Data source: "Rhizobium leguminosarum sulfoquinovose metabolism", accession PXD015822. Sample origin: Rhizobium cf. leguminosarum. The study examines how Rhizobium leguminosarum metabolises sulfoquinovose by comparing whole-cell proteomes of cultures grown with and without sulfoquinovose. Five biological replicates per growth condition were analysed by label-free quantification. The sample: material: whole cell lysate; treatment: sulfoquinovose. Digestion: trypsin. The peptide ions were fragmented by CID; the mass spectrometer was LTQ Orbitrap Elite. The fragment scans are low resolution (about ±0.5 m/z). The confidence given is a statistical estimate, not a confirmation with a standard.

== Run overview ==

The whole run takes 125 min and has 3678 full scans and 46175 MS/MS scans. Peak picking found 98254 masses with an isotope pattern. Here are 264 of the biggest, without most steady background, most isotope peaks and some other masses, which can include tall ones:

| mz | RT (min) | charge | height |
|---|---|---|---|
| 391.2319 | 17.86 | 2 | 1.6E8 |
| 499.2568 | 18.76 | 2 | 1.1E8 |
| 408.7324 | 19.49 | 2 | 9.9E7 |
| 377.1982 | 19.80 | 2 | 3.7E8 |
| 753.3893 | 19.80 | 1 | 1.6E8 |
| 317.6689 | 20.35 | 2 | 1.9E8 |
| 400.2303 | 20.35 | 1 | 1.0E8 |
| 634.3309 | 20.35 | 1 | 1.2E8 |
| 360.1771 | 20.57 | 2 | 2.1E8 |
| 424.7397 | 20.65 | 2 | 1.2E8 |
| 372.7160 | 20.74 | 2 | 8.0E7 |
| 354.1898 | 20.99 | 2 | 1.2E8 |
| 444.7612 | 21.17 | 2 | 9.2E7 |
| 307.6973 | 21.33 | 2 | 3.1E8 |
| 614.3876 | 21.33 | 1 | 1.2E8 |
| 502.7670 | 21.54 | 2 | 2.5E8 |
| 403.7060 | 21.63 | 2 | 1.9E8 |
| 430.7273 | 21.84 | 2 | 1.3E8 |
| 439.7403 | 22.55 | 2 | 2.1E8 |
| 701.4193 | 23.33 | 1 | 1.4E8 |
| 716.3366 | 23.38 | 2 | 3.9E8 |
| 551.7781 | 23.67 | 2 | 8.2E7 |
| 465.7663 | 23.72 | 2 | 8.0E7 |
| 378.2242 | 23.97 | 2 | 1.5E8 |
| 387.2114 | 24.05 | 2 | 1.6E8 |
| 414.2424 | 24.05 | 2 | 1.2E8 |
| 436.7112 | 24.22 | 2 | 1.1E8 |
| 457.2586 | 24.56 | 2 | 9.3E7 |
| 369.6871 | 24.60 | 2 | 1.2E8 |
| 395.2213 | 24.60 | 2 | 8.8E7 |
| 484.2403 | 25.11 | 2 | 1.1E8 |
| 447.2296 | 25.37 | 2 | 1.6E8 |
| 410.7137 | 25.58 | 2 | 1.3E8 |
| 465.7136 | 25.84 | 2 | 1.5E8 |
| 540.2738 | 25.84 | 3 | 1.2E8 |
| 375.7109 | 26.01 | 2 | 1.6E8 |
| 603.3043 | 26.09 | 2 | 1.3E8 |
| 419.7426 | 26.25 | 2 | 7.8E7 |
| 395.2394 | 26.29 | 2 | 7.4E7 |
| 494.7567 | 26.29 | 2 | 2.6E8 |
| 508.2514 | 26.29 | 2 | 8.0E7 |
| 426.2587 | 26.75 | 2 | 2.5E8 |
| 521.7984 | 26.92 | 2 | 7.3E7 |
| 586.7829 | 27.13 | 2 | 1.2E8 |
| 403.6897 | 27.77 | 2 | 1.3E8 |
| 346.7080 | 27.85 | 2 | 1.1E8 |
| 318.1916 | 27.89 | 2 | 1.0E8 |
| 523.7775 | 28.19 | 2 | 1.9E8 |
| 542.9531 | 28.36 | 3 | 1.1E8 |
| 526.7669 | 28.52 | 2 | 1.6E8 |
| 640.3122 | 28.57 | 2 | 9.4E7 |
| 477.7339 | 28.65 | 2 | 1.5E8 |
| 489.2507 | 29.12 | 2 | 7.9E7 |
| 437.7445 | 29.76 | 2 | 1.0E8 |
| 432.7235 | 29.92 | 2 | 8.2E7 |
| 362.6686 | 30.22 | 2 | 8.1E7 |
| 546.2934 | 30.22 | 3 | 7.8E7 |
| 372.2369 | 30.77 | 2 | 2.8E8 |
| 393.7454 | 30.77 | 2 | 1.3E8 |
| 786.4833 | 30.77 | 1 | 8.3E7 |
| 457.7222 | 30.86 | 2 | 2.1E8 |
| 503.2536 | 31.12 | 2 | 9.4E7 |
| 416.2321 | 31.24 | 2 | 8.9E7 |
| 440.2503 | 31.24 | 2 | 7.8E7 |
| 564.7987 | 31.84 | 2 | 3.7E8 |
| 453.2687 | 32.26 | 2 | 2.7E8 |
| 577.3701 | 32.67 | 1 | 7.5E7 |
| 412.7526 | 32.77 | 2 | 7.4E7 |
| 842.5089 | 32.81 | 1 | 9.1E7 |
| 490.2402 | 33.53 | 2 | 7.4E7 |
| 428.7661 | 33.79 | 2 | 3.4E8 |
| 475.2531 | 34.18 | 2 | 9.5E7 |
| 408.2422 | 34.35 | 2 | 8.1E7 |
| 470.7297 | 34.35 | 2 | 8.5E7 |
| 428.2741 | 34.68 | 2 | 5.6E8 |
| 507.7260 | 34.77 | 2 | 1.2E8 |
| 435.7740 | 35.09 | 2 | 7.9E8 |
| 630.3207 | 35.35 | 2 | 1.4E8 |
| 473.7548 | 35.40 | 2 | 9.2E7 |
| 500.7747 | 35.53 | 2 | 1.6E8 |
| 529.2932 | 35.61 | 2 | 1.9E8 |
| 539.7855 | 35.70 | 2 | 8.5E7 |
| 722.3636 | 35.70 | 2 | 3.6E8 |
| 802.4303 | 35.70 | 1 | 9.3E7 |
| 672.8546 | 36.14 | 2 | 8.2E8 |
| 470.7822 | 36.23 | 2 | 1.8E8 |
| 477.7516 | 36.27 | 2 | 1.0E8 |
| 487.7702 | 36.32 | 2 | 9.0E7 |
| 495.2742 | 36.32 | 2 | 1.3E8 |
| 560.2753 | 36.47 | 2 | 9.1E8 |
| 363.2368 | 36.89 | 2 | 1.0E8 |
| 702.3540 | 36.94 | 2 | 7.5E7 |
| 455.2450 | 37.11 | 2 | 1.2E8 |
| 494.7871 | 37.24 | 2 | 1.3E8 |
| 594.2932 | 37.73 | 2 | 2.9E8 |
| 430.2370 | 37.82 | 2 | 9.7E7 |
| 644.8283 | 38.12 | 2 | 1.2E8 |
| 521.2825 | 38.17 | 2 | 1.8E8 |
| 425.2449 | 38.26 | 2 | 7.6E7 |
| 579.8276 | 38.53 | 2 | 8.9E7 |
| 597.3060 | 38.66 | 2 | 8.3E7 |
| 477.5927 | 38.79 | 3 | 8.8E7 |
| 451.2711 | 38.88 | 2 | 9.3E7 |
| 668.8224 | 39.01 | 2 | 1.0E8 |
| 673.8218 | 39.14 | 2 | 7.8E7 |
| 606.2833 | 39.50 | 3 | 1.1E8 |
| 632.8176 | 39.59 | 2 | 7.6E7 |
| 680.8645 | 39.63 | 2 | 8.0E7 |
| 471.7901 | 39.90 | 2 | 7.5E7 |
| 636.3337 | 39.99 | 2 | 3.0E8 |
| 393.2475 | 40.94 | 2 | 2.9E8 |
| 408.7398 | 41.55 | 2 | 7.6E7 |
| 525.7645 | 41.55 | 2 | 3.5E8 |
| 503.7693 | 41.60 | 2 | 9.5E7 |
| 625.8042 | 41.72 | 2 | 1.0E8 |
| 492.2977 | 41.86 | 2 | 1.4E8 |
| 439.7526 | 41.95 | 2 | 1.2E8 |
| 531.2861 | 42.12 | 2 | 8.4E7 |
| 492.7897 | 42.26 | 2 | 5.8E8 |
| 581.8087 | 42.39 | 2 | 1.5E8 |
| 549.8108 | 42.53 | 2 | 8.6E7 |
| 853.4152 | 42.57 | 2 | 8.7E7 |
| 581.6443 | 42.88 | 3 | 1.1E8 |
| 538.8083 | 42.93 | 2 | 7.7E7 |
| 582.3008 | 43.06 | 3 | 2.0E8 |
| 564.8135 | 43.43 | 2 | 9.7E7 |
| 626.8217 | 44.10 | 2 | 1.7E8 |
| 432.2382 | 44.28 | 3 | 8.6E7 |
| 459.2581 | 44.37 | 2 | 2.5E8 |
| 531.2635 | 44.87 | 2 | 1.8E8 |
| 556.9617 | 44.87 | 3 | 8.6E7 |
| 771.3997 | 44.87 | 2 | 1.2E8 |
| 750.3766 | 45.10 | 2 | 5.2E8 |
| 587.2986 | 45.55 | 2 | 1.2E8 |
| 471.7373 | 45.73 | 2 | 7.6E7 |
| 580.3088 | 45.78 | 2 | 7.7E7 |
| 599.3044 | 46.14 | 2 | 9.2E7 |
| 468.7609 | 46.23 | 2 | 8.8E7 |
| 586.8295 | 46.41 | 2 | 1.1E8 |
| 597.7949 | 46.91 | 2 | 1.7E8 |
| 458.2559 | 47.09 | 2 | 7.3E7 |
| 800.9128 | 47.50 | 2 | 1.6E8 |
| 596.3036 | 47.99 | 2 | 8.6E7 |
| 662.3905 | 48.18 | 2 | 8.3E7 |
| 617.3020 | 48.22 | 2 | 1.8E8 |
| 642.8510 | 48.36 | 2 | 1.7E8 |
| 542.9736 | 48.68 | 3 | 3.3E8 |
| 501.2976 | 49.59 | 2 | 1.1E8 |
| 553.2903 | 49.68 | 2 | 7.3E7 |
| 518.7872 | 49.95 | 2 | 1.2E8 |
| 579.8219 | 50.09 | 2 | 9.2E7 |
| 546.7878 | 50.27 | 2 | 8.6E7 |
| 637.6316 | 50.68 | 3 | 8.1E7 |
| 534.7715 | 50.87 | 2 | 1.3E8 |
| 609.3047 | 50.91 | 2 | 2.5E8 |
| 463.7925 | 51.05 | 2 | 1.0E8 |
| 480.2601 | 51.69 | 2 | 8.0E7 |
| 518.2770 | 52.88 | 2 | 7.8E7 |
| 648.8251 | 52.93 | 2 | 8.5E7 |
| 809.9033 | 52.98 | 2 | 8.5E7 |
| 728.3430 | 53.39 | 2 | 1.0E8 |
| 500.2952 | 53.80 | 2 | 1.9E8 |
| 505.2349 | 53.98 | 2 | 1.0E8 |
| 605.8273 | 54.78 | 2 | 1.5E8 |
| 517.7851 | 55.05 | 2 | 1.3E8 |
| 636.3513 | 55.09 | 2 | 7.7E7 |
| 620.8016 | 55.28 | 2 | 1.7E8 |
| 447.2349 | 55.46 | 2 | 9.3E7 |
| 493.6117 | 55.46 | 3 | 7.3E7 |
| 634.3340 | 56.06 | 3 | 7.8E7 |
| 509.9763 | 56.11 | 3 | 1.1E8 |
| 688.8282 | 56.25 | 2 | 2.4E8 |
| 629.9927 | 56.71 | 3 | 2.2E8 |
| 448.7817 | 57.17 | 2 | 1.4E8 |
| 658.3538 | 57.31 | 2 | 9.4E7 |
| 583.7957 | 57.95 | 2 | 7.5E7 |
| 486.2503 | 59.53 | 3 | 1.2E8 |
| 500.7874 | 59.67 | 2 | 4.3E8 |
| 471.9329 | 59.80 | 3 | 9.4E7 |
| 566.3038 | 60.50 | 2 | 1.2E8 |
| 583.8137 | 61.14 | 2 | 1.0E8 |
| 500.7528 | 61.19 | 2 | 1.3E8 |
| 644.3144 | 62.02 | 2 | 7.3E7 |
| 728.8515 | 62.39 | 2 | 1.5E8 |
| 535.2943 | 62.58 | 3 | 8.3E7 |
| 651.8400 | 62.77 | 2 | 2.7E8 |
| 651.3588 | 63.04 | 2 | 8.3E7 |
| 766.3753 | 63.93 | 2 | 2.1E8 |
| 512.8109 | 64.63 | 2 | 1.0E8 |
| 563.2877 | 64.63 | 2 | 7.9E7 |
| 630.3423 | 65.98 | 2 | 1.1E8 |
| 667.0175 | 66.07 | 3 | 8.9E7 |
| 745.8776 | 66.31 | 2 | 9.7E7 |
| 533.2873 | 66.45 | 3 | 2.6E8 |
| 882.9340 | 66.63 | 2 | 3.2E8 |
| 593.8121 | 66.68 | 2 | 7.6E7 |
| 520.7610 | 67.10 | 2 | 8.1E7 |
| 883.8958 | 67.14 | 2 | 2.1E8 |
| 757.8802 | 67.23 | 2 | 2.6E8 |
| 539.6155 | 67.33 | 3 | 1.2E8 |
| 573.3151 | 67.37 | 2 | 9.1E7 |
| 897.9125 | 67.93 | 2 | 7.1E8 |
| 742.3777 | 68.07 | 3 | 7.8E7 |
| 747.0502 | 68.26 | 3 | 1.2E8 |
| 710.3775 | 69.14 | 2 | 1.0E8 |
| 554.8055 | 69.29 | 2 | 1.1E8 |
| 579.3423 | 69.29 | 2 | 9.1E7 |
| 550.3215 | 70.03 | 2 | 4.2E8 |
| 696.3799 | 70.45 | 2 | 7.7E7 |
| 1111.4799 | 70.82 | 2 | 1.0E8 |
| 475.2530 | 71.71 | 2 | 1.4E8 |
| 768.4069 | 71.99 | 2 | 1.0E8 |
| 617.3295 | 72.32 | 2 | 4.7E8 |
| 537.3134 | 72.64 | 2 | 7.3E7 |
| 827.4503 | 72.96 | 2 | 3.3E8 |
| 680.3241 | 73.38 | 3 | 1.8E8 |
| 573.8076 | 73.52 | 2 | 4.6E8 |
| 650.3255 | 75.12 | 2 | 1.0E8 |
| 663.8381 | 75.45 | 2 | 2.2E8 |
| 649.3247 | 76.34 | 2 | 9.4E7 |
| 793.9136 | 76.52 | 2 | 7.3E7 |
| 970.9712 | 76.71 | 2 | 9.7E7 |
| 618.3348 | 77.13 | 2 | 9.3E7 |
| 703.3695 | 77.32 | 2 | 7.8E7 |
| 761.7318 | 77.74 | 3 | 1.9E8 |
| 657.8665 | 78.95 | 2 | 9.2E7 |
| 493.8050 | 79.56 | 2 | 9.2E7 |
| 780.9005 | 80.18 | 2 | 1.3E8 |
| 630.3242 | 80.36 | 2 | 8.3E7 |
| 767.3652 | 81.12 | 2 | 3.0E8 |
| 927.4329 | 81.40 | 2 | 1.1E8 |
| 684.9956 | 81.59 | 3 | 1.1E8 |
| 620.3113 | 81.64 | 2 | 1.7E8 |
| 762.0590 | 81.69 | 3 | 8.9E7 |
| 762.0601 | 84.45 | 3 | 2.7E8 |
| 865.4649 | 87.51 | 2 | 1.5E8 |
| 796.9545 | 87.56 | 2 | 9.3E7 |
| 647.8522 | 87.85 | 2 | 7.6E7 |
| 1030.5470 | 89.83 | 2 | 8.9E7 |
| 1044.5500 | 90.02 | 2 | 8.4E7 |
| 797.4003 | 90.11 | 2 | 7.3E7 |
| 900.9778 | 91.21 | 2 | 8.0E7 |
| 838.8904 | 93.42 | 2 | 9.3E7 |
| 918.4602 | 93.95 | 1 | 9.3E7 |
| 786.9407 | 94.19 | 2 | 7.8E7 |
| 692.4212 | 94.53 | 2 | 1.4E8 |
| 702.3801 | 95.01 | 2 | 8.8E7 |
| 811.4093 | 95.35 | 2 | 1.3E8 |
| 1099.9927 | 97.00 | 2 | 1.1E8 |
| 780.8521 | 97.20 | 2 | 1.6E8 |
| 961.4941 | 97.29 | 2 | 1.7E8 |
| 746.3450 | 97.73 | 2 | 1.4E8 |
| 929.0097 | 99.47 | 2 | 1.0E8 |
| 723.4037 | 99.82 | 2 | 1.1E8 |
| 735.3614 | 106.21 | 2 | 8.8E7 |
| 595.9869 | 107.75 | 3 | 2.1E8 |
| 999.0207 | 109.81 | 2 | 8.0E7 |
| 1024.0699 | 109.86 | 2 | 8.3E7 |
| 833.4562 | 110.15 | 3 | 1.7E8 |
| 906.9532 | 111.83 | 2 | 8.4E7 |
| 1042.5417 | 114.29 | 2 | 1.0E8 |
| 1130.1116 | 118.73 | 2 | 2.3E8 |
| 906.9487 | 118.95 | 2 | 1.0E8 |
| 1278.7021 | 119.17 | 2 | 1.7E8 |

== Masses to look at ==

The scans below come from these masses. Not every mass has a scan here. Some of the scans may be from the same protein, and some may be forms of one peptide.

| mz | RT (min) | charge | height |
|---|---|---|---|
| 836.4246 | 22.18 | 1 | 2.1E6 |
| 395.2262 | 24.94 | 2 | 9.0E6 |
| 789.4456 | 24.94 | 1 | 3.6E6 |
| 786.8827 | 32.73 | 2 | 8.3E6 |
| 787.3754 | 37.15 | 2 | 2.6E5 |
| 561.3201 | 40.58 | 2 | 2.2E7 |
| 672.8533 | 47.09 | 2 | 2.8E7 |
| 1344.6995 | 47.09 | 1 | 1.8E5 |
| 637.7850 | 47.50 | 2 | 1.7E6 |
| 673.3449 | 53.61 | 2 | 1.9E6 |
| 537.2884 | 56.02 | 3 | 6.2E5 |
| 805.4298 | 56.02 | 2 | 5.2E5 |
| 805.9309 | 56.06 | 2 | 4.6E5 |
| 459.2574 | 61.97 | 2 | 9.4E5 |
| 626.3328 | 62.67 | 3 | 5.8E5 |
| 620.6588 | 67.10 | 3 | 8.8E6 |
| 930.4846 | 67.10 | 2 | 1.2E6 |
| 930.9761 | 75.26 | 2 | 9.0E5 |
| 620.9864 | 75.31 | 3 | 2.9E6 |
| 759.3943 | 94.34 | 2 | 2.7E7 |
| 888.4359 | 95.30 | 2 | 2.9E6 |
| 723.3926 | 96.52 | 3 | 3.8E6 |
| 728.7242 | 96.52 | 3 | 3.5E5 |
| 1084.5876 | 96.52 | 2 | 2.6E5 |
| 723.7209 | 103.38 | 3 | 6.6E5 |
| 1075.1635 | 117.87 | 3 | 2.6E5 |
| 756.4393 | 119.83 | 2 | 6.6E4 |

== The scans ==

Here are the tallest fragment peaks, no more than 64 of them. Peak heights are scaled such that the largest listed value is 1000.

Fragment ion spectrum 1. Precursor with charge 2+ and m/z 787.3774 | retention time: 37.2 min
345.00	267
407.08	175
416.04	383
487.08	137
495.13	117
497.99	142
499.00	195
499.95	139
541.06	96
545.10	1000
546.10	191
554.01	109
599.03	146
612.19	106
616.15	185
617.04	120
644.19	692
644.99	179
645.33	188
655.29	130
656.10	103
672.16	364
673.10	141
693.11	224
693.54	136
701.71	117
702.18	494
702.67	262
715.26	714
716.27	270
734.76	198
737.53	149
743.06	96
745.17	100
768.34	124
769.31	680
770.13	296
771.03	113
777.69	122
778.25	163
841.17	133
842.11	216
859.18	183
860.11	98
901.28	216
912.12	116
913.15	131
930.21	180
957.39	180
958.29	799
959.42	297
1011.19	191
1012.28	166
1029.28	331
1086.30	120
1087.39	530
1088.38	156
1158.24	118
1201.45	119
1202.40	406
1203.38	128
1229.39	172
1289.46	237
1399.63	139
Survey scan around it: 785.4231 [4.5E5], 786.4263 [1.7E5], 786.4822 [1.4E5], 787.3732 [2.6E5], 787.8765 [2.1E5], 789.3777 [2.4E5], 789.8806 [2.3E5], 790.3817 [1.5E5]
Assignment: VANSDEGN(deam)AAVEAAVR
P(correct): 98%
Source protein: Serine hydroxymethyltransferase (glyA, A0A7Y2R295, Rhizobium laguerreae)
Identified fragments:
y(3) 345.00
y(4) 416.04
y(5) 545.10
y(6) 644.19
y(7) 715.26
y(9) 901.28
y(10) 958.29
y(11) 1087.39
y(12) 1202.40
y(13) 1289.46
y(14)^2 702.18
b(5) 487.08
b(6) 616.15
b(7) 673.10
b(9) 859.18
b(10) 930.21
b(11) 1029.28
b(12) 1158.24
b(13) 1229.39
b(6)-17 599.03
b(9)-18 841.17
b(9)-17 842.11
b(10)-18 912.12
b(10)-17 913.15
b(11)-18 1011.19
parent-18^2 778.25
y(5) iso1 546.10
y(6) iso1 644.99
y(7) iso1 716.27
b(9) iso1 860.11
y(10) iso1 959.42
y(11) iso1 1088.38
y(12) iso1 1203.38

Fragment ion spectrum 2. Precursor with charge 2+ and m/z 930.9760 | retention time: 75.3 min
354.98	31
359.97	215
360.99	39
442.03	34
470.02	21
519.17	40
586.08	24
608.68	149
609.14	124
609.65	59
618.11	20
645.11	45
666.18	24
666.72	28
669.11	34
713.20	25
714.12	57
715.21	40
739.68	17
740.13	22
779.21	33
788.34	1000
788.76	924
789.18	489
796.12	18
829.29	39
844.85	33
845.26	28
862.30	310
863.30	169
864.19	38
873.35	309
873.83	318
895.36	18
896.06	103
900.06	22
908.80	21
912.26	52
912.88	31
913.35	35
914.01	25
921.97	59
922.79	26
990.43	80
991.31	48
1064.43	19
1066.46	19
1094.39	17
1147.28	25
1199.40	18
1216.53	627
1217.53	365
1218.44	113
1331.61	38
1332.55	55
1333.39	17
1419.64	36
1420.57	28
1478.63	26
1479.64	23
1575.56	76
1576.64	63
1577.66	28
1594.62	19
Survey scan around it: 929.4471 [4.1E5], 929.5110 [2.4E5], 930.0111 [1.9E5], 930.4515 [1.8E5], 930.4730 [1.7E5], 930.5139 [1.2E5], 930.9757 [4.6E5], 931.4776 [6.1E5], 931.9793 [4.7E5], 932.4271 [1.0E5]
Assignment: N(deam)GIPFDPEKPFVTSGVR
P(correct): 90%
Source protein: Serine hydroxymethyltransferase (glyA, A0A7Y2R295, Rhizobium laguerreae)
Identified fragments:
y(5) 519.17
y(6) 618.11
y(8) 862.30
y(9) 990.43
y(11) 1216.53
y(11)^2 608.68
y(12) 1331.61
y(12)^2 666.18
y(13) 1478.63
y(14) 1575.56
y(14)^2 788.34
y(15)^2 844.85
y(16)^2 873.83
b(6) 645.11
y(8)-17 845.26
a(4) 354.98
a(7) 714.12
parent-18^2 921.97
y(8) iso1 863.30
y(9) iso1 991.31
y(11) iso1 1217.53
y(13) iso1 1479.64
y(14) iso1 1576.64

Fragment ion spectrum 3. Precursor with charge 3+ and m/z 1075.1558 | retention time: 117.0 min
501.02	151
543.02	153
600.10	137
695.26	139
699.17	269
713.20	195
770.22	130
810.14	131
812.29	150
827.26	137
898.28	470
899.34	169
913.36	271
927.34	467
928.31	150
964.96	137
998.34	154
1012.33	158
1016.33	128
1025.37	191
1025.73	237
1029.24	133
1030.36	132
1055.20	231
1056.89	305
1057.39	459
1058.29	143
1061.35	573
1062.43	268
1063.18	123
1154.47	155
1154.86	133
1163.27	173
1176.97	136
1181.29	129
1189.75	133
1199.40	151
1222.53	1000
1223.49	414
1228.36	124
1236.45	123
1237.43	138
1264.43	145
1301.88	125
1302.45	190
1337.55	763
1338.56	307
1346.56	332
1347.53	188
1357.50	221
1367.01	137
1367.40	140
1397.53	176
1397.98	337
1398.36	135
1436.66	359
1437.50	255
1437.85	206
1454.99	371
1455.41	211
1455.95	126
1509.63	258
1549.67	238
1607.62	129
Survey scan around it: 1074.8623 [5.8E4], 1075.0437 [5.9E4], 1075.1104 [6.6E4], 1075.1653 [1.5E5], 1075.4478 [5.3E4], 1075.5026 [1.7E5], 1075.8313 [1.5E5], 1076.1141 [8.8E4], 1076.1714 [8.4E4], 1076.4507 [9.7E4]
Assignment: ENTEFSYGWNAQTGEYGDLYAQGVIDPAK
P(correct): 85%
Alternative assignments: anything else (15%)
Source protein: Chaperonin GroEL (groL, A0A6P0BE54, Rhizobium leguminosarum)
Identified fragments:
y(5) 543.02
y(7) 699.17
y(8) 827.26
y(9) 898.28
y(10) 1061.35
y(13) 1346.56
y(14) 1509.63
y(19)^2 998.34
y(20)^2 1055.20
y(22)^2 1176.97
y(24)^2 1302.45
b(10) 1228.36
b(18)^2 1025.73
b(20)^2 1163.27
b(25)^2 1397.98
b(26)^2 1454.99
b(18)-18^2 1016.33
b(20)-18^2 1154.47
y(9) iso1 899.34
y(10) iso1 1062.43
y(13) iso1 1347.53

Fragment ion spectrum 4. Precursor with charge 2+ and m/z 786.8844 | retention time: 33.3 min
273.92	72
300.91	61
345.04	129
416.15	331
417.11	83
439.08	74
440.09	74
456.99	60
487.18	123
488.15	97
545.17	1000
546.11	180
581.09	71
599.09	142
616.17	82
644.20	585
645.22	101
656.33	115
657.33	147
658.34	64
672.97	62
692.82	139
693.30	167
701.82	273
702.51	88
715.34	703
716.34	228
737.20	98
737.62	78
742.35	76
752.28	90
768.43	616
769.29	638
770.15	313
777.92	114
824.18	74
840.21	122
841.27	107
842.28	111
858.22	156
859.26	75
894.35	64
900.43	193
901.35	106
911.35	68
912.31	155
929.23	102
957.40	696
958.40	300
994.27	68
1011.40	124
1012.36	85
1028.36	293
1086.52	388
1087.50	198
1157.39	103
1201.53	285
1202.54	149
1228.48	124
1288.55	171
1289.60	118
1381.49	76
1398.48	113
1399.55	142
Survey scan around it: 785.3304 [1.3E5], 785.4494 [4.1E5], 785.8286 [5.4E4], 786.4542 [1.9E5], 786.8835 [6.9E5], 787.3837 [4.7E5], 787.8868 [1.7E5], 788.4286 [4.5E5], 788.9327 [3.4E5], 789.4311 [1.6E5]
Compared with scan 1, the neutral mass is about 0.99 Da lighter. Shared peaks include scan 1's b(5), b(6), y(3), y(4), y(5), y(6), y(7) and y(14)^2.
Assignment: VANSDEGNAAVEAAVR
P(correct): 99%
Source protein: Serine hydroxymethyltransferase (glyA, A0A7Y2R295, Rhizobium laguerreae)
Identified fragments:
y(3) 345.04
y(4) 416.15
y(5) 545.17
y(6) 644.20
y(7) 715.34
y(9) 900.43
y(10) 957.40
y(11) 1086.52
y(12) 1201.53
y(13) 1288.55
y(14)^2 701.82
y(15)^2 737.20
b(5) 487.18
b(6) 616.17
b(9) 858.22
b(10) 929.23
b(11) 1028.36
b(12) 1157.39
b(13) 1228.48
b(15) 1398.48
b(6)-17 599.09
b(9)-18 840.21
b(10)-18 911.35
b(10)-17 912.31
b(11)-17 1011.40
b(15)-17 1381.49
b(8)-18 or y(8)-17 769.29
parent-18^2 777.92
y(4) iso1 417.11
y(5) iso1 546.11
y(7) iso1 716.34
b(9) iso1 859.26
y(9) iso1 901.35
y(10) iso1 958.40
b(11)-17 iso1 1012.36
y(11) iso1 1087.50
y(12) iso1 1202.54
y(13) iso1 1289.60

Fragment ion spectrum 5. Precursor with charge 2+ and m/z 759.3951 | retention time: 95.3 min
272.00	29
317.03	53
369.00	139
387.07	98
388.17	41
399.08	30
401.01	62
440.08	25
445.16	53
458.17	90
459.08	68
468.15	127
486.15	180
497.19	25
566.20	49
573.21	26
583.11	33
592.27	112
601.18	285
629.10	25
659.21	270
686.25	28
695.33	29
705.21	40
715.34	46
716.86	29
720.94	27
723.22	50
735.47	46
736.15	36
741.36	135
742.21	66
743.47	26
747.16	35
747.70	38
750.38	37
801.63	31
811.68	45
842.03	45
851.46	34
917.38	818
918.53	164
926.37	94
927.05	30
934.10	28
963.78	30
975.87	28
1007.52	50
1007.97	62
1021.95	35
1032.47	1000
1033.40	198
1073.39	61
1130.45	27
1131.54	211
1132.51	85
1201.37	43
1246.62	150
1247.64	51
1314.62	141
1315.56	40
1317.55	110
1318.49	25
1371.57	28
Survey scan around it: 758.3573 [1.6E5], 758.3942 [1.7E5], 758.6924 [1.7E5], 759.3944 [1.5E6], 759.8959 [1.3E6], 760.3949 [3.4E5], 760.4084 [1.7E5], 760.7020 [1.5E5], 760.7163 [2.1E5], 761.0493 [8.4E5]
Assignment: SLADVDPDIFGAIGK
P(correct): 99%
Source protein: Serine hydroxymethyltransferase (glyA, A0A7Y2R295, Rhizobium laguerreae)
Identified fragments:
y(3) 317.03
y(4) 388.17
y(5) 445.16
y(6) 592.27
y(9) 917.38
y(10) 1032.47
y(11) 1131.54
y(11)^2 566.20
y(12) 1246.62
y(13) 1317.55
y(13)^2 659.21
b(3) 272.00
b(4) 387.07
b(5) 486.15
b(6) 601.18
b(9) 926.37
b(10) 1073.39
b(11) 1130.45
b(12) 1201.37
b(13) 1314.62
b(14) 1371.57
b(4)-18 369.00
b(5)-18 468.15
b(6)-18 583.11
a(5) 458.17
a(6) 573.21
parent-18^2 750.38
y(9) iso1 918.53
y(10) iso1 1033.40
y(11) iso1 1132.51
y(12) iso1 1247.64
b(13) iso1 1315.56
y(13) iso1 1318.49

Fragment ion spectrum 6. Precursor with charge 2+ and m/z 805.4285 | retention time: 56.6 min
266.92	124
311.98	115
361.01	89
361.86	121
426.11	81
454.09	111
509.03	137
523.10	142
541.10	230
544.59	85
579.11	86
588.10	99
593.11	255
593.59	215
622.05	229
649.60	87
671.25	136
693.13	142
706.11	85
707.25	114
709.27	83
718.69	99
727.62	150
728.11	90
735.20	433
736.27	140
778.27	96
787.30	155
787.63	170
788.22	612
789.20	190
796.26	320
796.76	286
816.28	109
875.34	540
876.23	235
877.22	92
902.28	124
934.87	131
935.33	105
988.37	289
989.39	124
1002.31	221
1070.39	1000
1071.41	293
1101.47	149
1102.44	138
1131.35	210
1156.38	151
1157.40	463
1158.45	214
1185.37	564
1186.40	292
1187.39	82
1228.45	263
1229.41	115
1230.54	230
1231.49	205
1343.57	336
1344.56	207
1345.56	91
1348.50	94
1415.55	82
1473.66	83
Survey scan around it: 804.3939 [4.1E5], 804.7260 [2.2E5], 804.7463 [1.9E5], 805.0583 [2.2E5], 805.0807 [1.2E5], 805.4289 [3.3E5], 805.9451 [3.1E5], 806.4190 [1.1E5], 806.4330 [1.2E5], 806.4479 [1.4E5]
Assignment: HEIELIASENIVSR
P(correct): 99%
Source protein: Serine hydroxymethyltransferase (glyA, A0A7Y2R295, Rhizobium laguerreae)
Identified fragments:
y(3) 361.01
y(5) 588.10
y(8) 875.34
y(9) 988.37
y(10) 1101.47
y(11) 1230.54
y(12) 1343.57
b(2) 266.92
b(4) 509.03
b(5) 622.05
b(6) 735.20
b(12) 1348.50
b(7)-18 788.22
a(6) 707.25
a(7) 778.27
parent-18^2 796.26
b(6) iso1 736.27
b(7)-18 iso1 789.20
y(8) iso1 876.23
y(9) iso1 989.39
y(12) iso1 1344.56

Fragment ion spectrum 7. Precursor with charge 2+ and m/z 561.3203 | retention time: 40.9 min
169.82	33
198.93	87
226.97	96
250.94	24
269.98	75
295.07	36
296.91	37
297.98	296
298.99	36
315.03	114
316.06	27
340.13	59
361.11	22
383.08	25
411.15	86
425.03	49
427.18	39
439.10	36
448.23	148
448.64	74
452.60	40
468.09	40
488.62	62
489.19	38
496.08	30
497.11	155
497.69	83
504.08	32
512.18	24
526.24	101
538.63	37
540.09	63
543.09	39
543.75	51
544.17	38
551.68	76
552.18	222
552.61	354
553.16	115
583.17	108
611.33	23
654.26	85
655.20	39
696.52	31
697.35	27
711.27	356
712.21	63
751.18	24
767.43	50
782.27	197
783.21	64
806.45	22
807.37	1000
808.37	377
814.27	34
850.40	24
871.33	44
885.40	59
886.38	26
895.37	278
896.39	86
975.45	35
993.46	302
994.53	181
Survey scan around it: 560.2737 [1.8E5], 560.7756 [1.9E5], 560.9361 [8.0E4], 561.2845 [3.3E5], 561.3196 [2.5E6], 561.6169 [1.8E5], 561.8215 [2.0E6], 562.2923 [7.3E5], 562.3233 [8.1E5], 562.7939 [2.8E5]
Assignment: LIIAGGTAYSR
P(correct): 98%
Source protein: Serine hydroxymethyltransferase (glyA, A0A7Y2R295, Rhizobium laguerreae)
Identified fragments:
y(3) 425.03
y(4) 496.08
y(6) 654.26
y(7) 711.27
y(8) 782.27
y(9) 895.37
y(9)^2 448.23
b(2) 226.97
b(3) 340.13
b(4) 411.15
b(8) 697.35
parent-18^2 552.61
y(6) iso1 655.20
y(7) iso1 712.21
y(8) iso1 783.21
y(9) iso1 896.39

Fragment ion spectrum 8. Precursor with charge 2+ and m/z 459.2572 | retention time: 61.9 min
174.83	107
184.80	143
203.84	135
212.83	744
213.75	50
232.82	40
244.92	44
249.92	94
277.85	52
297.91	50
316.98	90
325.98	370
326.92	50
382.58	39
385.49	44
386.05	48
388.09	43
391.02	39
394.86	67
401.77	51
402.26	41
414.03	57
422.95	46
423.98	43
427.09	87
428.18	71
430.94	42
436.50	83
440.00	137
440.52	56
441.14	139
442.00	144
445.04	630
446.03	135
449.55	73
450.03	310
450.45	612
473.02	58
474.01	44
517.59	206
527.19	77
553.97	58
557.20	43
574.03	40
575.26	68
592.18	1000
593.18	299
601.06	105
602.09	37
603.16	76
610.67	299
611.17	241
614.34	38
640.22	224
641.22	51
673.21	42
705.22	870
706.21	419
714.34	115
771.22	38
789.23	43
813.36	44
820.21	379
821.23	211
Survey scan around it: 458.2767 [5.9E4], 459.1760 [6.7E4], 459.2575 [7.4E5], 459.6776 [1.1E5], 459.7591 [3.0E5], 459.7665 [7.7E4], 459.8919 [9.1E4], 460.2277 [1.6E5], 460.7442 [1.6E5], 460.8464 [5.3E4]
Relative to scan 5, this peptide measures about 600.28 Da lighter. Recurring here: that scan's y(3), y(4), y(5) and y(6). Shifted by that mass: scan 5's b(9) to 325.98 (b(3) here), b(10) to 473.02 (b(4) here), b(12) to 601.06 (b(6) here), b(14) to 771.22 (b(8) here).
Assignment: PDIFGAIGK
P(correct): 99%
Source protein: Serine hydroxymethyltransferase (glyA, A0A7Y2R295, Rhizobium laguerreae)
Identified fragments:
y(2) 203.84
y(3) 316.98
y(4) 388.09
y(5) 445.04
y(6) 592.18
y(7) 705.22
y(8) 820.21
b(2) 212.83
b(3) 325.98
b(4) 473.02
b(6) 601.06
b(8) 771.22
y(5)-18 427.09
a(2) 184.80
a(3) 297.91
parent-18^2 450.45
y(5) iso1 446.03
y(6) iso1 593.18
b(6) iso1 602.09
y(7) iso1 706.21
y(8) iso1 821.23

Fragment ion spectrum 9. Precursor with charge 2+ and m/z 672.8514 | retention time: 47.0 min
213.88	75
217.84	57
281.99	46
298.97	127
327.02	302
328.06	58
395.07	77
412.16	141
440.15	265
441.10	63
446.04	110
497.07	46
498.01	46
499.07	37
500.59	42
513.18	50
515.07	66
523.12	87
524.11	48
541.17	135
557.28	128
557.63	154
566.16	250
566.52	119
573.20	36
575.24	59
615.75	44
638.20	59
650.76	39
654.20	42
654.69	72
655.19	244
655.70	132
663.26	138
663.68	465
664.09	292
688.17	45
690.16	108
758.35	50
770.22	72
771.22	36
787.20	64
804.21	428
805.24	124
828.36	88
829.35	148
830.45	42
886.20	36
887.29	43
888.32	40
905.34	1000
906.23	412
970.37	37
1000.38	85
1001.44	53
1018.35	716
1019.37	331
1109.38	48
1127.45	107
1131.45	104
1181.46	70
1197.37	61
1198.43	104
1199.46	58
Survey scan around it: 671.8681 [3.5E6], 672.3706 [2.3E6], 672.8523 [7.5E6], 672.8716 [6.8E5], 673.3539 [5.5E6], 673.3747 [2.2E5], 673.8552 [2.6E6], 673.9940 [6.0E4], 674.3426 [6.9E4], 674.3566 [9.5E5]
Assignment: GGVILTNDEDLAK
P(correct): 99%
Source protein: Serine hydroxymethyltransferase (glyA, A0A7Y2R295, Rhizobium laguerreae)
Identified fragments:
y(4) 446.04
y(5) 575.24
y(6) 690.16
y(7) 804.21
y(8) 905.34
y(9) 1018.35
y(10) 1131.45
y(10)^2 566.16
y(11)^2 615.75
b(3) 213.88
b(4) 327.02
b(5) 440.15
b(6) 541.17
b(7) 655.19
b(8) 770.22
b(11) 1127.45
b(12) 1198.43
y(7)-17 787.20
y(8)-18 887.29
y(9)-18 1000.38
b(6)-18 523.12
b(7)-17 638.20
b(11)-18 1109.38
b(12)-17 1181.46
a(4) 298.97
a(5) 412.16
a(6) 513.18
y(10)-18^2 or y(5)-18 557.28
parent-18^2 663.68
b(5) iso1 441.10
b(8) iso1 771.22
y(7) iso1 805.24
y(8) iso1 906.23
y(9)-18 iso1 1001.44
y(9) iso1 1019.37
b(12) iso1 1199.46

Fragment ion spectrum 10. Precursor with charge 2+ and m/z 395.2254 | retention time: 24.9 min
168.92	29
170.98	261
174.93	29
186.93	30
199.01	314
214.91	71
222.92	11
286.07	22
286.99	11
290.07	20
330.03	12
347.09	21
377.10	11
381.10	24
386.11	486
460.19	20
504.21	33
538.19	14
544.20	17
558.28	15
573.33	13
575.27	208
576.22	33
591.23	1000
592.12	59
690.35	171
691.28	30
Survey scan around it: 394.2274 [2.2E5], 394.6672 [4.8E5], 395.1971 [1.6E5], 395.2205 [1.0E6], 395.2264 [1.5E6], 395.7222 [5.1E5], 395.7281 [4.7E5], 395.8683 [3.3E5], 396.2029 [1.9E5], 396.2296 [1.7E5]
Assignment: VVSLTDR
P(correct): 98%
Source protein: Serine hydroxymethyltransferase (glyA, A0A7Y2R295, Rhizobium laguerreae)
Identified fragments:
y(1) 174.93
y(2) 290.07
y(4) 504.21
y(5) 591.23
y(6) 690.35
b(2) 199.01
b(3) 286.07
b(4)-18 381.10
a(2) 170.98
parent-18^2 386.11
y(5) iso1 592.12
y(6) iso1 691.28

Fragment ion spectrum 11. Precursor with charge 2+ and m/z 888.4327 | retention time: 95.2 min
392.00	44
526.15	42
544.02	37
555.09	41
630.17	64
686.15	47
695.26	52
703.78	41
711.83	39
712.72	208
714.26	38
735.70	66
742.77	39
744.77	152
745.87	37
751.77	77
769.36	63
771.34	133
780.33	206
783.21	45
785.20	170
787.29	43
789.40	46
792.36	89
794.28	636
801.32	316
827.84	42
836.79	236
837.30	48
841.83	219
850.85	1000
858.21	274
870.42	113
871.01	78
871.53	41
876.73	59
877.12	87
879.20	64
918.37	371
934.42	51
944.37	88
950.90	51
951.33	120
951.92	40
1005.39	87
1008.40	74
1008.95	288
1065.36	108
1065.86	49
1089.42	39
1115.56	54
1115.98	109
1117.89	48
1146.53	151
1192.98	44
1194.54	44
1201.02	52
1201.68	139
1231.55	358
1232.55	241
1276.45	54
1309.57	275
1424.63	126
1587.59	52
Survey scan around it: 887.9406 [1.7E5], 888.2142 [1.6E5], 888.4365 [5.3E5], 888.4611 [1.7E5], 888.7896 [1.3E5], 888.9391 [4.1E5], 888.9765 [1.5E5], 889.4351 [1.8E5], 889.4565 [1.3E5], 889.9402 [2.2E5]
Assignment: VVSLTDRFPMYDYLG
P(correct): 99%
Source protein: Serine hydroxymethyltransferase (glyA, A0A7Y2R295, Rhizobium laguerreae)
Identified fragments:
y(5) 630.17
y(7) 858.21
y(8) 1005.39
y(10) 1276.45
y(13)^2 789.40
b(7) 771.34
b(8) 918.37
b(10) 1146.53
b(11) 1309.57
b(12) 1424.63
b(12)^2 712.72
b(13) 1587.59
b(13)^2 794.28
b(14)^2 850.85
y(13)-18^2 780.33

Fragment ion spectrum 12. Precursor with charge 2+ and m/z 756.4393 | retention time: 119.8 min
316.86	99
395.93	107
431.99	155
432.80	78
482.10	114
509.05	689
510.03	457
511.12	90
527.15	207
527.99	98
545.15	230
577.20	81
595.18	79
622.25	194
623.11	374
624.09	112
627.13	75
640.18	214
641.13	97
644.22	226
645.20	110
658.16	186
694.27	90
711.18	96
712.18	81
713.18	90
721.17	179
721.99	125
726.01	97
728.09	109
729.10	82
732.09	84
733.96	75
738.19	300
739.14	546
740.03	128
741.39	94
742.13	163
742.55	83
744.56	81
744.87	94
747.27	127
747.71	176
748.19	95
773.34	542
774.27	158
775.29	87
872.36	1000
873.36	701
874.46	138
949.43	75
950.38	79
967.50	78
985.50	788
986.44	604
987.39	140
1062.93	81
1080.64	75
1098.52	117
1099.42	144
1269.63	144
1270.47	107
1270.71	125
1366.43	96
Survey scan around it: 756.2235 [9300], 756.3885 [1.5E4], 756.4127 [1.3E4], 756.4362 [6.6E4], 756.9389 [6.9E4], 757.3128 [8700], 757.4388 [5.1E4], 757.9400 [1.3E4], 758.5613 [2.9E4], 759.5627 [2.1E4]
Assignment: EIGNLIVEVLDGLK
P(correct): 99%
Source protein: Serine hydroxymethyltransferase (glyA, A0A7Y2R295, Rhizobium laguerreae)
Identified fragments:
y(4) 431.99
y(5) 545.15
y(6) 644.22
y(7) 773.34
y(8) 872.36
y(9) 985.50
y(10) 1098.52
y(12) 1269.63
b(5) 527.15
b(6) 640.18
b(7) 739.14
y(6)-17 627.13
b(5)-18 509.05
b(6)-18 622.25
b(6)-17 623.11
b(9)-18 949.43
b(9)-17 950.38
parent-18^2 747.27
b(5) iso1 527.99
b(6)-17 iso1 624.09
b(6) iso1 641.13
y(6) iso1 645.20
b(7) iso1 740.03
y(7) iso1 774.27
y(8) iso1 873.36
y(9) iso1 986.44
y(12) iso1 1270.47

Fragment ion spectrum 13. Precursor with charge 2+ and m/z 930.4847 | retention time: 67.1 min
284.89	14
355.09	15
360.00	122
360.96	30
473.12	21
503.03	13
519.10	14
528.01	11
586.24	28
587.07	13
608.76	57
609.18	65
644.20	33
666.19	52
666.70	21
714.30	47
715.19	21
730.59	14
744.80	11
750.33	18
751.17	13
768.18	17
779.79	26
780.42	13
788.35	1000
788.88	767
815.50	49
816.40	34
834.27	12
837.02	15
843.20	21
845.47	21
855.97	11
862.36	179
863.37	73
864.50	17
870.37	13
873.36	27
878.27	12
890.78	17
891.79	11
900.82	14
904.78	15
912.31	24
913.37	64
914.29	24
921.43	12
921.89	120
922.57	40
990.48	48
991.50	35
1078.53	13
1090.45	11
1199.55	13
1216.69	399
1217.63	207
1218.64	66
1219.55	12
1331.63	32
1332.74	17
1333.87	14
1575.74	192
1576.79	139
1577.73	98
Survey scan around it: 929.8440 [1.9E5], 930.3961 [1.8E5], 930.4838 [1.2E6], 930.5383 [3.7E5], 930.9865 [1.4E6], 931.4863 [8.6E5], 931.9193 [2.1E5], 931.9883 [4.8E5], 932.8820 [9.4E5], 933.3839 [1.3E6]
Against scan 2, the neutral mass is about 0.98 Da lighter. The peaks in common include that scan's y(9), y(11), y(11)^2, y(12), y(12)^2, y(14), y(14)^2 and y(16)^2.
Assignment: NGIPFDPEKPFVTSGVR
P(correct): 99%
Source protein: Serine hydroxymethyltransferase (glyA, A0A7Y2R295, Rhizobium laguerreae)
Identified fragments:
y(8) 862.36
y(9) 990.48
y(11) 1216.69
y(11)^2 608.76
y(12) 1331.63
y(12)^2 666.19
y(14) 1575.74
y(14)^2 788.35
y(16)^2 873.36
b(6) 644.20
b(8) 870.37
y(8) iso1 863.37
y(9) iso1 991.50
y(11) iso1 1217.63
y(12) iso1 1332.74
y(14) iso1 1576.79

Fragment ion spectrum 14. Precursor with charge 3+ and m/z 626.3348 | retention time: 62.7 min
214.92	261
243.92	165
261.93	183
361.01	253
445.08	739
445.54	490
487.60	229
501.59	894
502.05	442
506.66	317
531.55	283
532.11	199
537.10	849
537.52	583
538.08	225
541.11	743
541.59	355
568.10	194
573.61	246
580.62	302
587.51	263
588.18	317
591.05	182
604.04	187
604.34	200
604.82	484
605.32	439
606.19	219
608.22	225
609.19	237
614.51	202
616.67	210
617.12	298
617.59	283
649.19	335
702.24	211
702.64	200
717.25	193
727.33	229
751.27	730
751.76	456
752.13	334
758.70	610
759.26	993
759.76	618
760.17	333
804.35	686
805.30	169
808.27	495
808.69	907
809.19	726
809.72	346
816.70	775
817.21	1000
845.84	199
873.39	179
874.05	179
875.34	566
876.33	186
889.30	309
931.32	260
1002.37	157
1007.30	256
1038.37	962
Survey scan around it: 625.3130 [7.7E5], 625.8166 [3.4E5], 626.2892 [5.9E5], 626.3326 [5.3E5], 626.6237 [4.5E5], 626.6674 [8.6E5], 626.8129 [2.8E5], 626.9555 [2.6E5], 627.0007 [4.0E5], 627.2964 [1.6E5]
Against scan 6, this peptide measures about 267.14 Da heavier. The peaks in common include scan 6's y(3), y(5) and y(8). Moved by the same mass: scan 6's b(5) to 889.30 (b(7) here), b(6) to 1002.37 (b(8) here).
Assignment: (pyro)-QRHEIELIASENIVSR
P(correct): 98%
Source protein: Serine hydroxymethyltransferase (glyA, A0A7Y2R295, Rhizobium laguerreae)
Identified fragments:
y(2) 261.93
y(3) 361.01
y(5) 588.18
y(6) 717.25
y(7) 804.35
y(8) 875.34
b(7) 889.30
b(7)^2 445.54
b(8) 1002.37
b(8)^2 501.59
b(10)^2 580.62
b(12)^2 702.24
b(13)^2 758.70
b(14)^2 808.69
b(9)^2 or y(14)^3 537.52
y(7) iso1 805.30
y(8) iso1 876.33

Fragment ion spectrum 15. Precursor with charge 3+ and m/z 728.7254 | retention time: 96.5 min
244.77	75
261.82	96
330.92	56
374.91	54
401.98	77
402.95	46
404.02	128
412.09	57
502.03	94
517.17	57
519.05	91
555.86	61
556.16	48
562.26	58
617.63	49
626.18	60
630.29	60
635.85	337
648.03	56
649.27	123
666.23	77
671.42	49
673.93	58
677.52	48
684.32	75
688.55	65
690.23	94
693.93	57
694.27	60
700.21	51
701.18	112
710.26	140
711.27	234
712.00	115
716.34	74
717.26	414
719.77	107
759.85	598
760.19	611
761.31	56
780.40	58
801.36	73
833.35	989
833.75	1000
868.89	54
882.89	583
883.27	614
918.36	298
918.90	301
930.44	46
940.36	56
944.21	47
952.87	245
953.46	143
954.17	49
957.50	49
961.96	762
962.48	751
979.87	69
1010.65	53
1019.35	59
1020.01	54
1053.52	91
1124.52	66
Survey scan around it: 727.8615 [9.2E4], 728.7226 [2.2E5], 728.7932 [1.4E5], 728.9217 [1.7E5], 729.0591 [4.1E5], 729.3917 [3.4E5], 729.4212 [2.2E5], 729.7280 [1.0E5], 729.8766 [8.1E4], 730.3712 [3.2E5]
Assignment: FNSAVFPGLQGGPLM(ox)HIIAAK
P(correct): 99%
Source protein: Serine hydroxymethyltransferase (glyA, A0A7Y2R295, Rhizobium laguerreae)
Identified fragments:
y(11)^2 562.26
y(14)^2 711.27
y(15)^2 760.19
y(16)^2 833.75
y(17)^2 883.27
y(18)^2 918.90
y(19)^2 961.96
b(5) 519.05
b(6) 666.23
b(6)-17 649.27
y(19)-18^2 or y(19)-17^2 953.46

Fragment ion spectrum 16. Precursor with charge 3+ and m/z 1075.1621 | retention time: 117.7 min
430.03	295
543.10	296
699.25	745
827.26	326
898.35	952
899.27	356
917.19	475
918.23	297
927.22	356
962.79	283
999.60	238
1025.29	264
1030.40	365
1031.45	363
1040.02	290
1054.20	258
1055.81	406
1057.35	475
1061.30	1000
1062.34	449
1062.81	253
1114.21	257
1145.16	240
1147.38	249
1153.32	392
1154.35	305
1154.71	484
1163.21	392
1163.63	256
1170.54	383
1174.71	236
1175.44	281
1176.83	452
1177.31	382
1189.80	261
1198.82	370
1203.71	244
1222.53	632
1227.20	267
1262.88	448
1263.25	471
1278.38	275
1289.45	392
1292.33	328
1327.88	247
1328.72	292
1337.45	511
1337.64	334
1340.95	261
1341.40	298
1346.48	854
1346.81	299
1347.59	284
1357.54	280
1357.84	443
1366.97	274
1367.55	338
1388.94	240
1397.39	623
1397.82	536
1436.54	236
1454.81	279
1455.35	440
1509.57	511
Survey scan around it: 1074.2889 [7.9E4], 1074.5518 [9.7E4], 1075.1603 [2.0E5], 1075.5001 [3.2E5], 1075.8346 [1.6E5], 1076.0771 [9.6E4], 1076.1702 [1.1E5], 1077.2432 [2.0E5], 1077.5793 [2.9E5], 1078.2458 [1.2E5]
Assignment: EKSEFSYGWNAQTGEYGDLYAQGVIDPAK
P(correct): 90%
Source protein: Chaperonin GroEL (groL, A0A7Y2W4X6, Rhizobium laguerreae)
Identified fragments:
y(4) 430.03
y(5) 543.10
y(7) 699.25
y(8) 827.26
y(9) 898.35
y(10) 1061.30
y(12) 1289.45
y(13) 1346.48
y(14) 1509.57
y(18)^2 962.79
y(20)^2 1055.81
y(22)^2 1176.83
b(9) 1114.21
b(18)^2 1025.29
b(20)^2 1163.21
b(21)^2 1198.82
b(22)^2 1263.25
b(24)^2 1341.40
b(25)^2 1397.39
b(26)^2 1455.35
b(21)-18^2 1189.80
y(25)-17^2 or y(25)-18^2 1366.97
b(25)-17^2 or b(25)-18^2 1388.94
y(9) iso1 899.27
y(10) iso1 1062.34

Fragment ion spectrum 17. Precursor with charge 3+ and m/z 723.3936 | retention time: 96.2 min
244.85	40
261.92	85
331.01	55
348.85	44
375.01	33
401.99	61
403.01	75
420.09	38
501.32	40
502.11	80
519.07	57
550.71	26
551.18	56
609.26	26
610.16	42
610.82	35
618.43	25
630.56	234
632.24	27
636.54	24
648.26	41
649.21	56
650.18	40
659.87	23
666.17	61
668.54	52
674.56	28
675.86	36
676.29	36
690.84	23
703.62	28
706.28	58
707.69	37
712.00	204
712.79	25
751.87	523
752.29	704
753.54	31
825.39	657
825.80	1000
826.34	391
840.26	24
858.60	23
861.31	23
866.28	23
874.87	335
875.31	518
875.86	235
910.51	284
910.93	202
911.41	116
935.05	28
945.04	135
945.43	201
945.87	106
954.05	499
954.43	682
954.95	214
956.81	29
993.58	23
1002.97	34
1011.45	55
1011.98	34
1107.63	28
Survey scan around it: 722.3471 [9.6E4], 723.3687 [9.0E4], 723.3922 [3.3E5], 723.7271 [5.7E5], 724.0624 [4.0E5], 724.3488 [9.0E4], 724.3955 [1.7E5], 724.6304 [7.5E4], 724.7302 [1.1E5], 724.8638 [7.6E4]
Relative to scan 15, this peptide measures about 16.00 Da lighter. Recurring here: that scan's b(5) and b(6). Moved by the same mass, divided by the ion's charge: scan 15's y(15)^2 to 752.29, y(16)^2 to 825.80, y(17)^2 to 875.31, y(18)^2 to 910.51, y(19)^2 to 954.43.
Assignment: FNSAVFPGLQGGPLMHIIAAK
P(correct): 99%
Source protein: Serine hydroxymethyltransferase (glyA, A0A7Y2R295, Rhizobium laguerreae)
Identified fragments:
y(9) 993.58
y(11) 1107.63
y(12)^2 618.43
y(15)^2 752.29
y(16)^2 825.80
y(17)^2 875.31
y(18)^2 910.51
y(19)^2 954.43
b(2) 261.92
b(3) 348.85
b(4) 420.09
b(5) 519.07
b(6) 666.17
y(19)-18^2 945.04
b(3)-18 331.01
b(4)-17 403.01
b(5)-17 502.11
b(6)-18 648.26
b(6)-17 649.21
y(19)-18^3 or y(19)-17^3 630.56

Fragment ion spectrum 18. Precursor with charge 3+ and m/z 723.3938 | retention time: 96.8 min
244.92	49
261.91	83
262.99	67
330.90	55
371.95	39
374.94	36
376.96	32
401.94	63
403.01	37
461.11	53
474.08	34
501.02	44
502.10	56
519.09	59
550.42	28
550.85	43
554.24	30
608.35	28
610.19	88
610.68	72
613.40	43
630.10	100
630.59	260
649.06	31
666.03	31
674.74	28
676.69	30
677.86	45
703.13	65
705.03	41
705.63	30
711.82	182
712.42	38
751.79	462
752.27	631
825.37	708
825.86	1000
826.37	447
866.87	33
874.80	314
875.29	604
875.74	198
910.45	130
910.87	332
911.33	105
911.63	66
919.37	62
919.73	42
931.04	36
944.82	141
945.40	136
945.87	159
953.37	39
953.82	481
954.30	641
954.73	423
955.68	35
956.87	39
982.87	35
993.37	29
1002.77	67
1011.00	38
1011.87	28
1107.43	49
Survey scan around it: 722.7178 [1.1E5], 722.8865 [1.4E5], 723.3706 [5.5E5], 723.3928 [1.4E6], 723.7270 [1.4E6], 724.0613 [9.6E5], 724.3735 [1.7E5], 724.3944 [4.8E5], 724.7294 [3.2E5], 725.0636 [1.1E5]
Same precursor as scan 17. Recurring here: that scan's b(2), y(15)^2, y(16)^2, y(17)^2, y(18)^2 and y(19)^2.
Assignment: FNSAVFPGLQGGPLMHIIAAK
P(correct): 99%
Source protein: Serine hydroxymethyltransferase (glyA, A0A7Y2R295, Rhizobium laguerreae)
Identified fragments:
y(15)^2 752.27
y(16)^2 825.86
y(17)^2 875.29
y(18)^2 910.87
y(19)^2 954.30
b(2) 261.91
y(19)-18^3 630.59
y(19)-18^2 or y(19)-17^2 945.40

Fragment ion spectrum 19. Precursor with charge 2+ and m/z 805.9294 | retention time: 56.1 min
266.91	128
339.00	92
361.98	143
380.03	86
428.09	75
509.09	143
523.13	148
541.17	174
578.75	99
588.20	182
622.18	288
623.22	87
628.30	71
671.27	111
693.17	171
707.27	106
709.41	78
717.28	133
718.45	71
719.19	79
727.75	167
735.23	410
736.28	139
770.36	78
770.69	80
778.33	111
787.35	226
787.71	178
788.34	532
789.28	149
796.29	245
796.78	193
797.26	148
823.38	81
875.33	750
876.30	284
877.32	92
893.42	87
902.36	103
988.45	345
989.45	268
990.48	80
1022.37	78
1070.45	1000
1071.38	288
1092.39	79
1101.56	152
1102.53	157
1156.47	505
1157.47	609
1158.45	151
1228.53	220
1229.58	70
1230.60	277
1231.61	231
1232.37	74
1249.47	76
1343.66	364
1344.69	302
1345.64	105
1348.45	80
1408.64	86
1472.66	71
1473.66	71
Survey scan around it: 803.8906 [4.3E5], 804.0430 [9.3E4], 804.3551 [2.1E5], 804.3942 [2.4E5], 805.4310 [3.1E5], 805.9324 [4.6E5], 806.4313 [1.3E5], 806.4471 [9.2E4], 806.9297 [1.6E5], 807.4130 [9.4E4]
Assignment: HEIELIASENIVSR isolated at M+1
P(correct): 99%
Source protein: Serine hydroxymethyltransferase (glyA, A0A7Y2R295, Rhizobium laguerreae)
Identified fragments:
y(5) 588.20
y(8) 875.33
y(9) 988.45
y(10) 1101.56
y(11) 1230.60
y(12) 1343.66
y(13) 1472.66
b(2) 266.91
b(3) 380.03
b(4) 509.09
b(5) 622.18
b(6) 735.23
b(8) 893.42
b(9) 1022.37
b(11) 1249.47
b(12) 1348.45
y(7)-17 787.35
b(3)-18 361.98
b(7)-18 788.34
b(13)-18^2 709.41
a(6) 707.27
a(7) 778.33
y(6) or b(6)-18 717.28
parent-18^2 796.29
b(5) iso1 623.22
b(6) iso1 736.28
b(7)-18 iso1 789.28
y(8) iso1 876.30
y(9) iso1 989.45
y(11) iso1 1231.61
y(12) iso1 1344.69
y(13) iso1 1473.66

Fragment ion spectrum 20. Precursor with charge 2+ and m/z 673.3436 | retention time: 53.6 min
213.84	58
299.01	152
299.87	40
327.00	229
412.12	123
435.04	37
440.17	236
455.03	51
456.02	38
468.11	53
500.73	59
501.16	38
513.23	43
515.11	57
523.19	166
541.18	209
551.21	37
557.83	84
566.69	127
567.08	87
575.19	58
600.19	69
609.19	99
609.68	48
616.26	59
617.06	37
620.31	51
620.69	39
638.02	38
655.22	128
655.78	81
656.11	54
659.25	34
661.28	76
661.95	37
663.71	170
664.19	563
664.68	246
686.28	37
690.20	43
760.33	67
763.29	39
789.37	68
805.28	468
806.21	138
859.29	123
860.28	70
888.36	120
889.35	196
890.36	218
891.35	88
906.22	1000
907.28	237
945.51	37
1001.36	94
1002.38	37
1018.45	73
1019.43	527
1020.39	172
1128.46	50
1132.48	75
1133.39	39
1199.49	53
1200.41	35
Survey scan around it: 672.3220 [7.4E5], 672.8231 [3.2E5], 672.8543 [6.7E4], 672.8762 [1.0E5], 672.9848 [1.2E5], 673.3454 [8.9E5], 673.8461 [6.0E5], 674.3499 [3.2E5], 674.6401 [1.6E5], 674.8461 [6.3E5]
Against scan 9, the neutral mass is about 0.98 Da heavier. The peaks in common include that scan's b(4), b(5), b(6), y(5) and y(6).
Assignment: GGVILTN(deam)DEDLAK
P(correct): 99%
Source protein: Serine hydroxymethyltransferase (glyA, A0A7Y2R295, Rhizobium laguerreae)
Identified fragments:
y(5) 575.19
y(6) 690.20
y(7) 805.28
y(8) 906.22
y(9) 1019.43
y(10) 1132.48
y(10)^2 566.69
y(11)^2 616.26
b(4) 327.00
b(5) 440.17
b(6) 541.18
b(11) 1128.46
b(12) 1199.49
y(8)-18 888.36
y(8)-17 889.35
y(9)-18 1001.36
y(10)-18^2 557.83
b(6)-18 523.19
a(4) 299.01
a(5) 412.12
a(6) 513.23
parent-18^2 664.19
y(7) iso1 806.21
y(8) iso1 907.28
y(9) iso1 1020.39
y(10) iso1 1133.39
b(12) iso1 1200.41

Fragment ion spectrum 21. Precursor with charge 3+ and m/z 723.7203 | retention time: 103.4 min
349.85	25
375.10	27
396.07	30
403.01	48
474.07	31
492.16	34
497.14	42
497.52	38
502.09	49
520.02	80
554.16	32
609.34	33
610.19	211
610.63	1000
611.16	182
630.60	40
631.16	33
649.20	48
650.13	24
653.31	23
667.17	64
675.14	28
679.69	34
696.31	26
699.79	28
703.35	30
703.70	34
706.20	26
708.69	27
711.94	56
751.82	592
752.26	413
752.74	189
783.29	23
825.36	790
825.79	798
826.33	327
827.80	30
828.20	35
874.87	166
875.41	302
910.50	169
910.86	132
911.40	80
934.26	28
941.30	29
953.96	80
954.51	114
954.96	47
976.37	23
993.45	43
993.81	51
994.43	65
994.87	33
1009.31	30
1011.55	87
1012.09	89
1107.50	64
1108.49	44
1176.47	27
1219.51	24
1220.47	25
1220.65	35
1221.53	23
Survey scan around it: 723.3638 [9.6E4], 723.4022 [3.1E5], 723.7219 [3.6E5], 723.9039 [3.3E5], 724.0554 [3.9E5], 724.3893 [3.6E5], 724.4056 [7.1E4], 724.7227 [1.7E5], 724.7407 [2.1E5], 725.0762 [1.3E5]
Compared with scan 18, the neutral mass is about 0.98 Da heavier. Shared peaks include scan 18's y(15)^2, y(16)^2, y(17)^2, y(18)^2 and y(19)^2.
Assignment: FN(deam)SAVFPGLQGGPLMHIIAAK
P(correct): 95%
Source protein: Serine hydroxymethyltransferase (glyA, A0A7Y2R295, Rhizobium laguerreae)
Identified fragments:
y(7) 783.29
y(9) 993.45
y(11) 1107.50
y(11)^2 554.16
y(14)^2 703.35
y(15)^2 751.82
y(16)^2 825.79
y(17)^2 874.87
y(18)^2 910.50
y(19)^2 954.51
y(20)^2 1011.55
b(5) 520.02
b(6) 667.17
b(9) 934.26
b(12) 1176.47
b(16)^2 827.80
b(20)^2 1012.09
b(4)-18 403.01
b(5)-18 502.09
b(6)-18 649.20
y(11) iso1 1108.49

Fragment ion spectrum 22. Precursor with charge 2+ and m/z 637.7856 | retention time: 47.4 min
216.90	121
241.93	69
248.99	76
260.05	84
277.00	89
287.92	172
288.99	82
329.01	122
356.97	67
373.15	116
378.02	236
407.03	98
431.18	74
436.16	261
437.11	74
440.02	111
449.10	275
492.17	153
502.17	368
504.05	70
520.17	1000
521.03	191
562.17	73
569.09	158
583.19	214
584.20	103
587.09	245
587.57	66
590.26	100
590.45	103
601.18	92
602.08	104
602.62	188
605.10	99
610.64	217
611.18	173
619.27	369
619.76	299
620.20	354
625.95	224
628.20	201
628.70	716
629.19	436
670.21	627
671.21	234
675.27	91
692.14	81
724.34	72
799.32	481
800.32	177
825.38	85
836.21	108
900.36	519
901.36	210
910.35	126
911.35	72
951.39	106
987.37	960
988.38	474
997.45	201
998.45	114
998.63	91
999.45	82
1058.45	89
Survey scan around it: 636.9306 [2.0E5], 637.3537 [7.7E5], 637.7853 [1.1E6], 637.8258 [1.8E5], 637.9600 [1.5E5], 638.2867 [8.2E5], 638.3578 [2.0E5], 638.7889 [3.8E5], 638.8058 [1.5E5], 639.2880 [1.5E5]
Assignment: TN(deam)ASTESFFNR
P(correct): 98%
Source protein: Serine hydroxymethyltransferase (glyA, A0A7Y2R295, Rhizobium laguerreae)
Identified fragments:
y(3) 436.16
y(4) 583.19
y(5) 670.21
y(6) 799.32
y(7) 900.36
y(8) 987.37
y(9) 1058.45
b(2) 216.90
b(3) 287.92
b(6) 605.10
b(7) 692.14
b(4)-18 356.97
b(7)-17 675.27
a(3) 260.05
b(6)-18 or y(10)^2 587.09
parent-18^2 628.70
y(3) iso1 437.11
y(4) iso1 584.20
y(5) iso1 671.21
y(6) iso1 800.32
y(7) iso1 901.36
y(8) iso1 988.38

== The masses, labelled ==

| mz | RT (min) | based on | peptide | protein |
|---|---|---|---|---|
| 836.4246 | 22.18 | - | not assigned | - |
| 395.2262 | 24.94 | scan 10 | VVSLTDR | glyA |
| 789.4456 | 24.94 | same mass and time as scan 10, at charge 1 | VVSLTDR | glyA |
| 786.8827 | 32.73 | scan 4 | VANSDEGNAAVEAAVR | glyA |
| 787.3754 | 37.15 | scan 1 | VANSDEGN(deam)AAVEAAVR | glyA |
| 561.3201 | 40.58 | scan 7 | LIIAGGTAYSR | glyA |
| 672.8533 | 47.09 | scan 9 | GGVILTNDEDLAK | glyA |
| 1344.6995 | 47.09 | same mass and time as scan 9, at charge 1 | GGVILTNDEDLAK | glyA |
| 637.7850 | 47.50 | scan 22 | TN(deam)ASTESFFNR | glyA |
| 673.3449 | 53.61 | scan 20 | GGVILTN(deam)DEDLAK | glyA |
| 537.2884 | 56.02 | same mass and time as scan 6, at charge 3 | HEIELIASENIVSR | glyA |
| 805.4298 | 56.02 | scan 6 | HEIELIASENIVSR | glyA |
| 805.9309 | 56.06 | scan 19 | HEIELIASENIVSR isolated at M+1 | glyA |
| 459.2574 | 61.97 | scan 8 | PDIFGAIGK | glyA |
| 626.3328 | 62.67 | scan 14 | (pyro)-QRHEIELIASENIVSR | glyA |
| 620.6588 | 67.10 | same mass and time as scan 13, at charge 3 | NGIPFDPEKPFVTSGVR | glyA |
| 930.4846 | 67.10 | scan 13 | NGIPFDPEKPFVTSGVR | glyA |
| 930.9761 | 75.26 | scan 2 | N(deam)GIPFDPEKPFVTSGVR | glyA |
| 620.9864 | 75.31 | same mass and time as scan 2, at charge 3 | N(deam)GIPFDPEKPFVTSGVR | glyA |
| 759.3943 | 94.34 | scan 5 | SLADVDPDIFGAIGK | glyA |
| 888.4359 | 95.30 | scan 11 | VVSLTDRFPMYDYLG | glyA |
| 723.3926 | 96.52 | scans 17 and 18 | FNSAVFPGLQGGPLMHIIAAK | glyA |
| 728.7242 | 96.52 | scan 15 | FNSAVFPGLQGGPLM(ox)HIIAAK | glyA |
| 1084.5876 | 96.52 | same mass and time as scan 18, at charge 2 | FNSAVFPGLQGGPLMHIIAAK | glyA |
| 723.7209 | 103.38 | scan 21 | FN(deam)SAVFPGLQGGPLMHIIAAK | glyA |
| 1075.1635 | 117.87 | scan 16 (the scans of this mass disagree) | EKSEFSYGWNAQTGEYGDLYAQGVIDPAK | groL |
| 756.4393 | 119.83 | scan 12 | EIGNLIVEVLDGLK | glyA |

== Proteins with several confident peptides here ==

- Scans 1, 2, 4, 5, 6, 7, 8, 9, 10, 11, 12, 13, 14, 15, 17, 18, 19, 20, 21 and 22: 13 peptides of Serine hydroxymethyltransferase (glyA, A0A7Y2R295, Rhizobium laguerreae). These scans cover residues 2-27, 32-47, 176-186, 243-255, 257-277, 352-368, 386-415 and 418-432 of its 432 residues.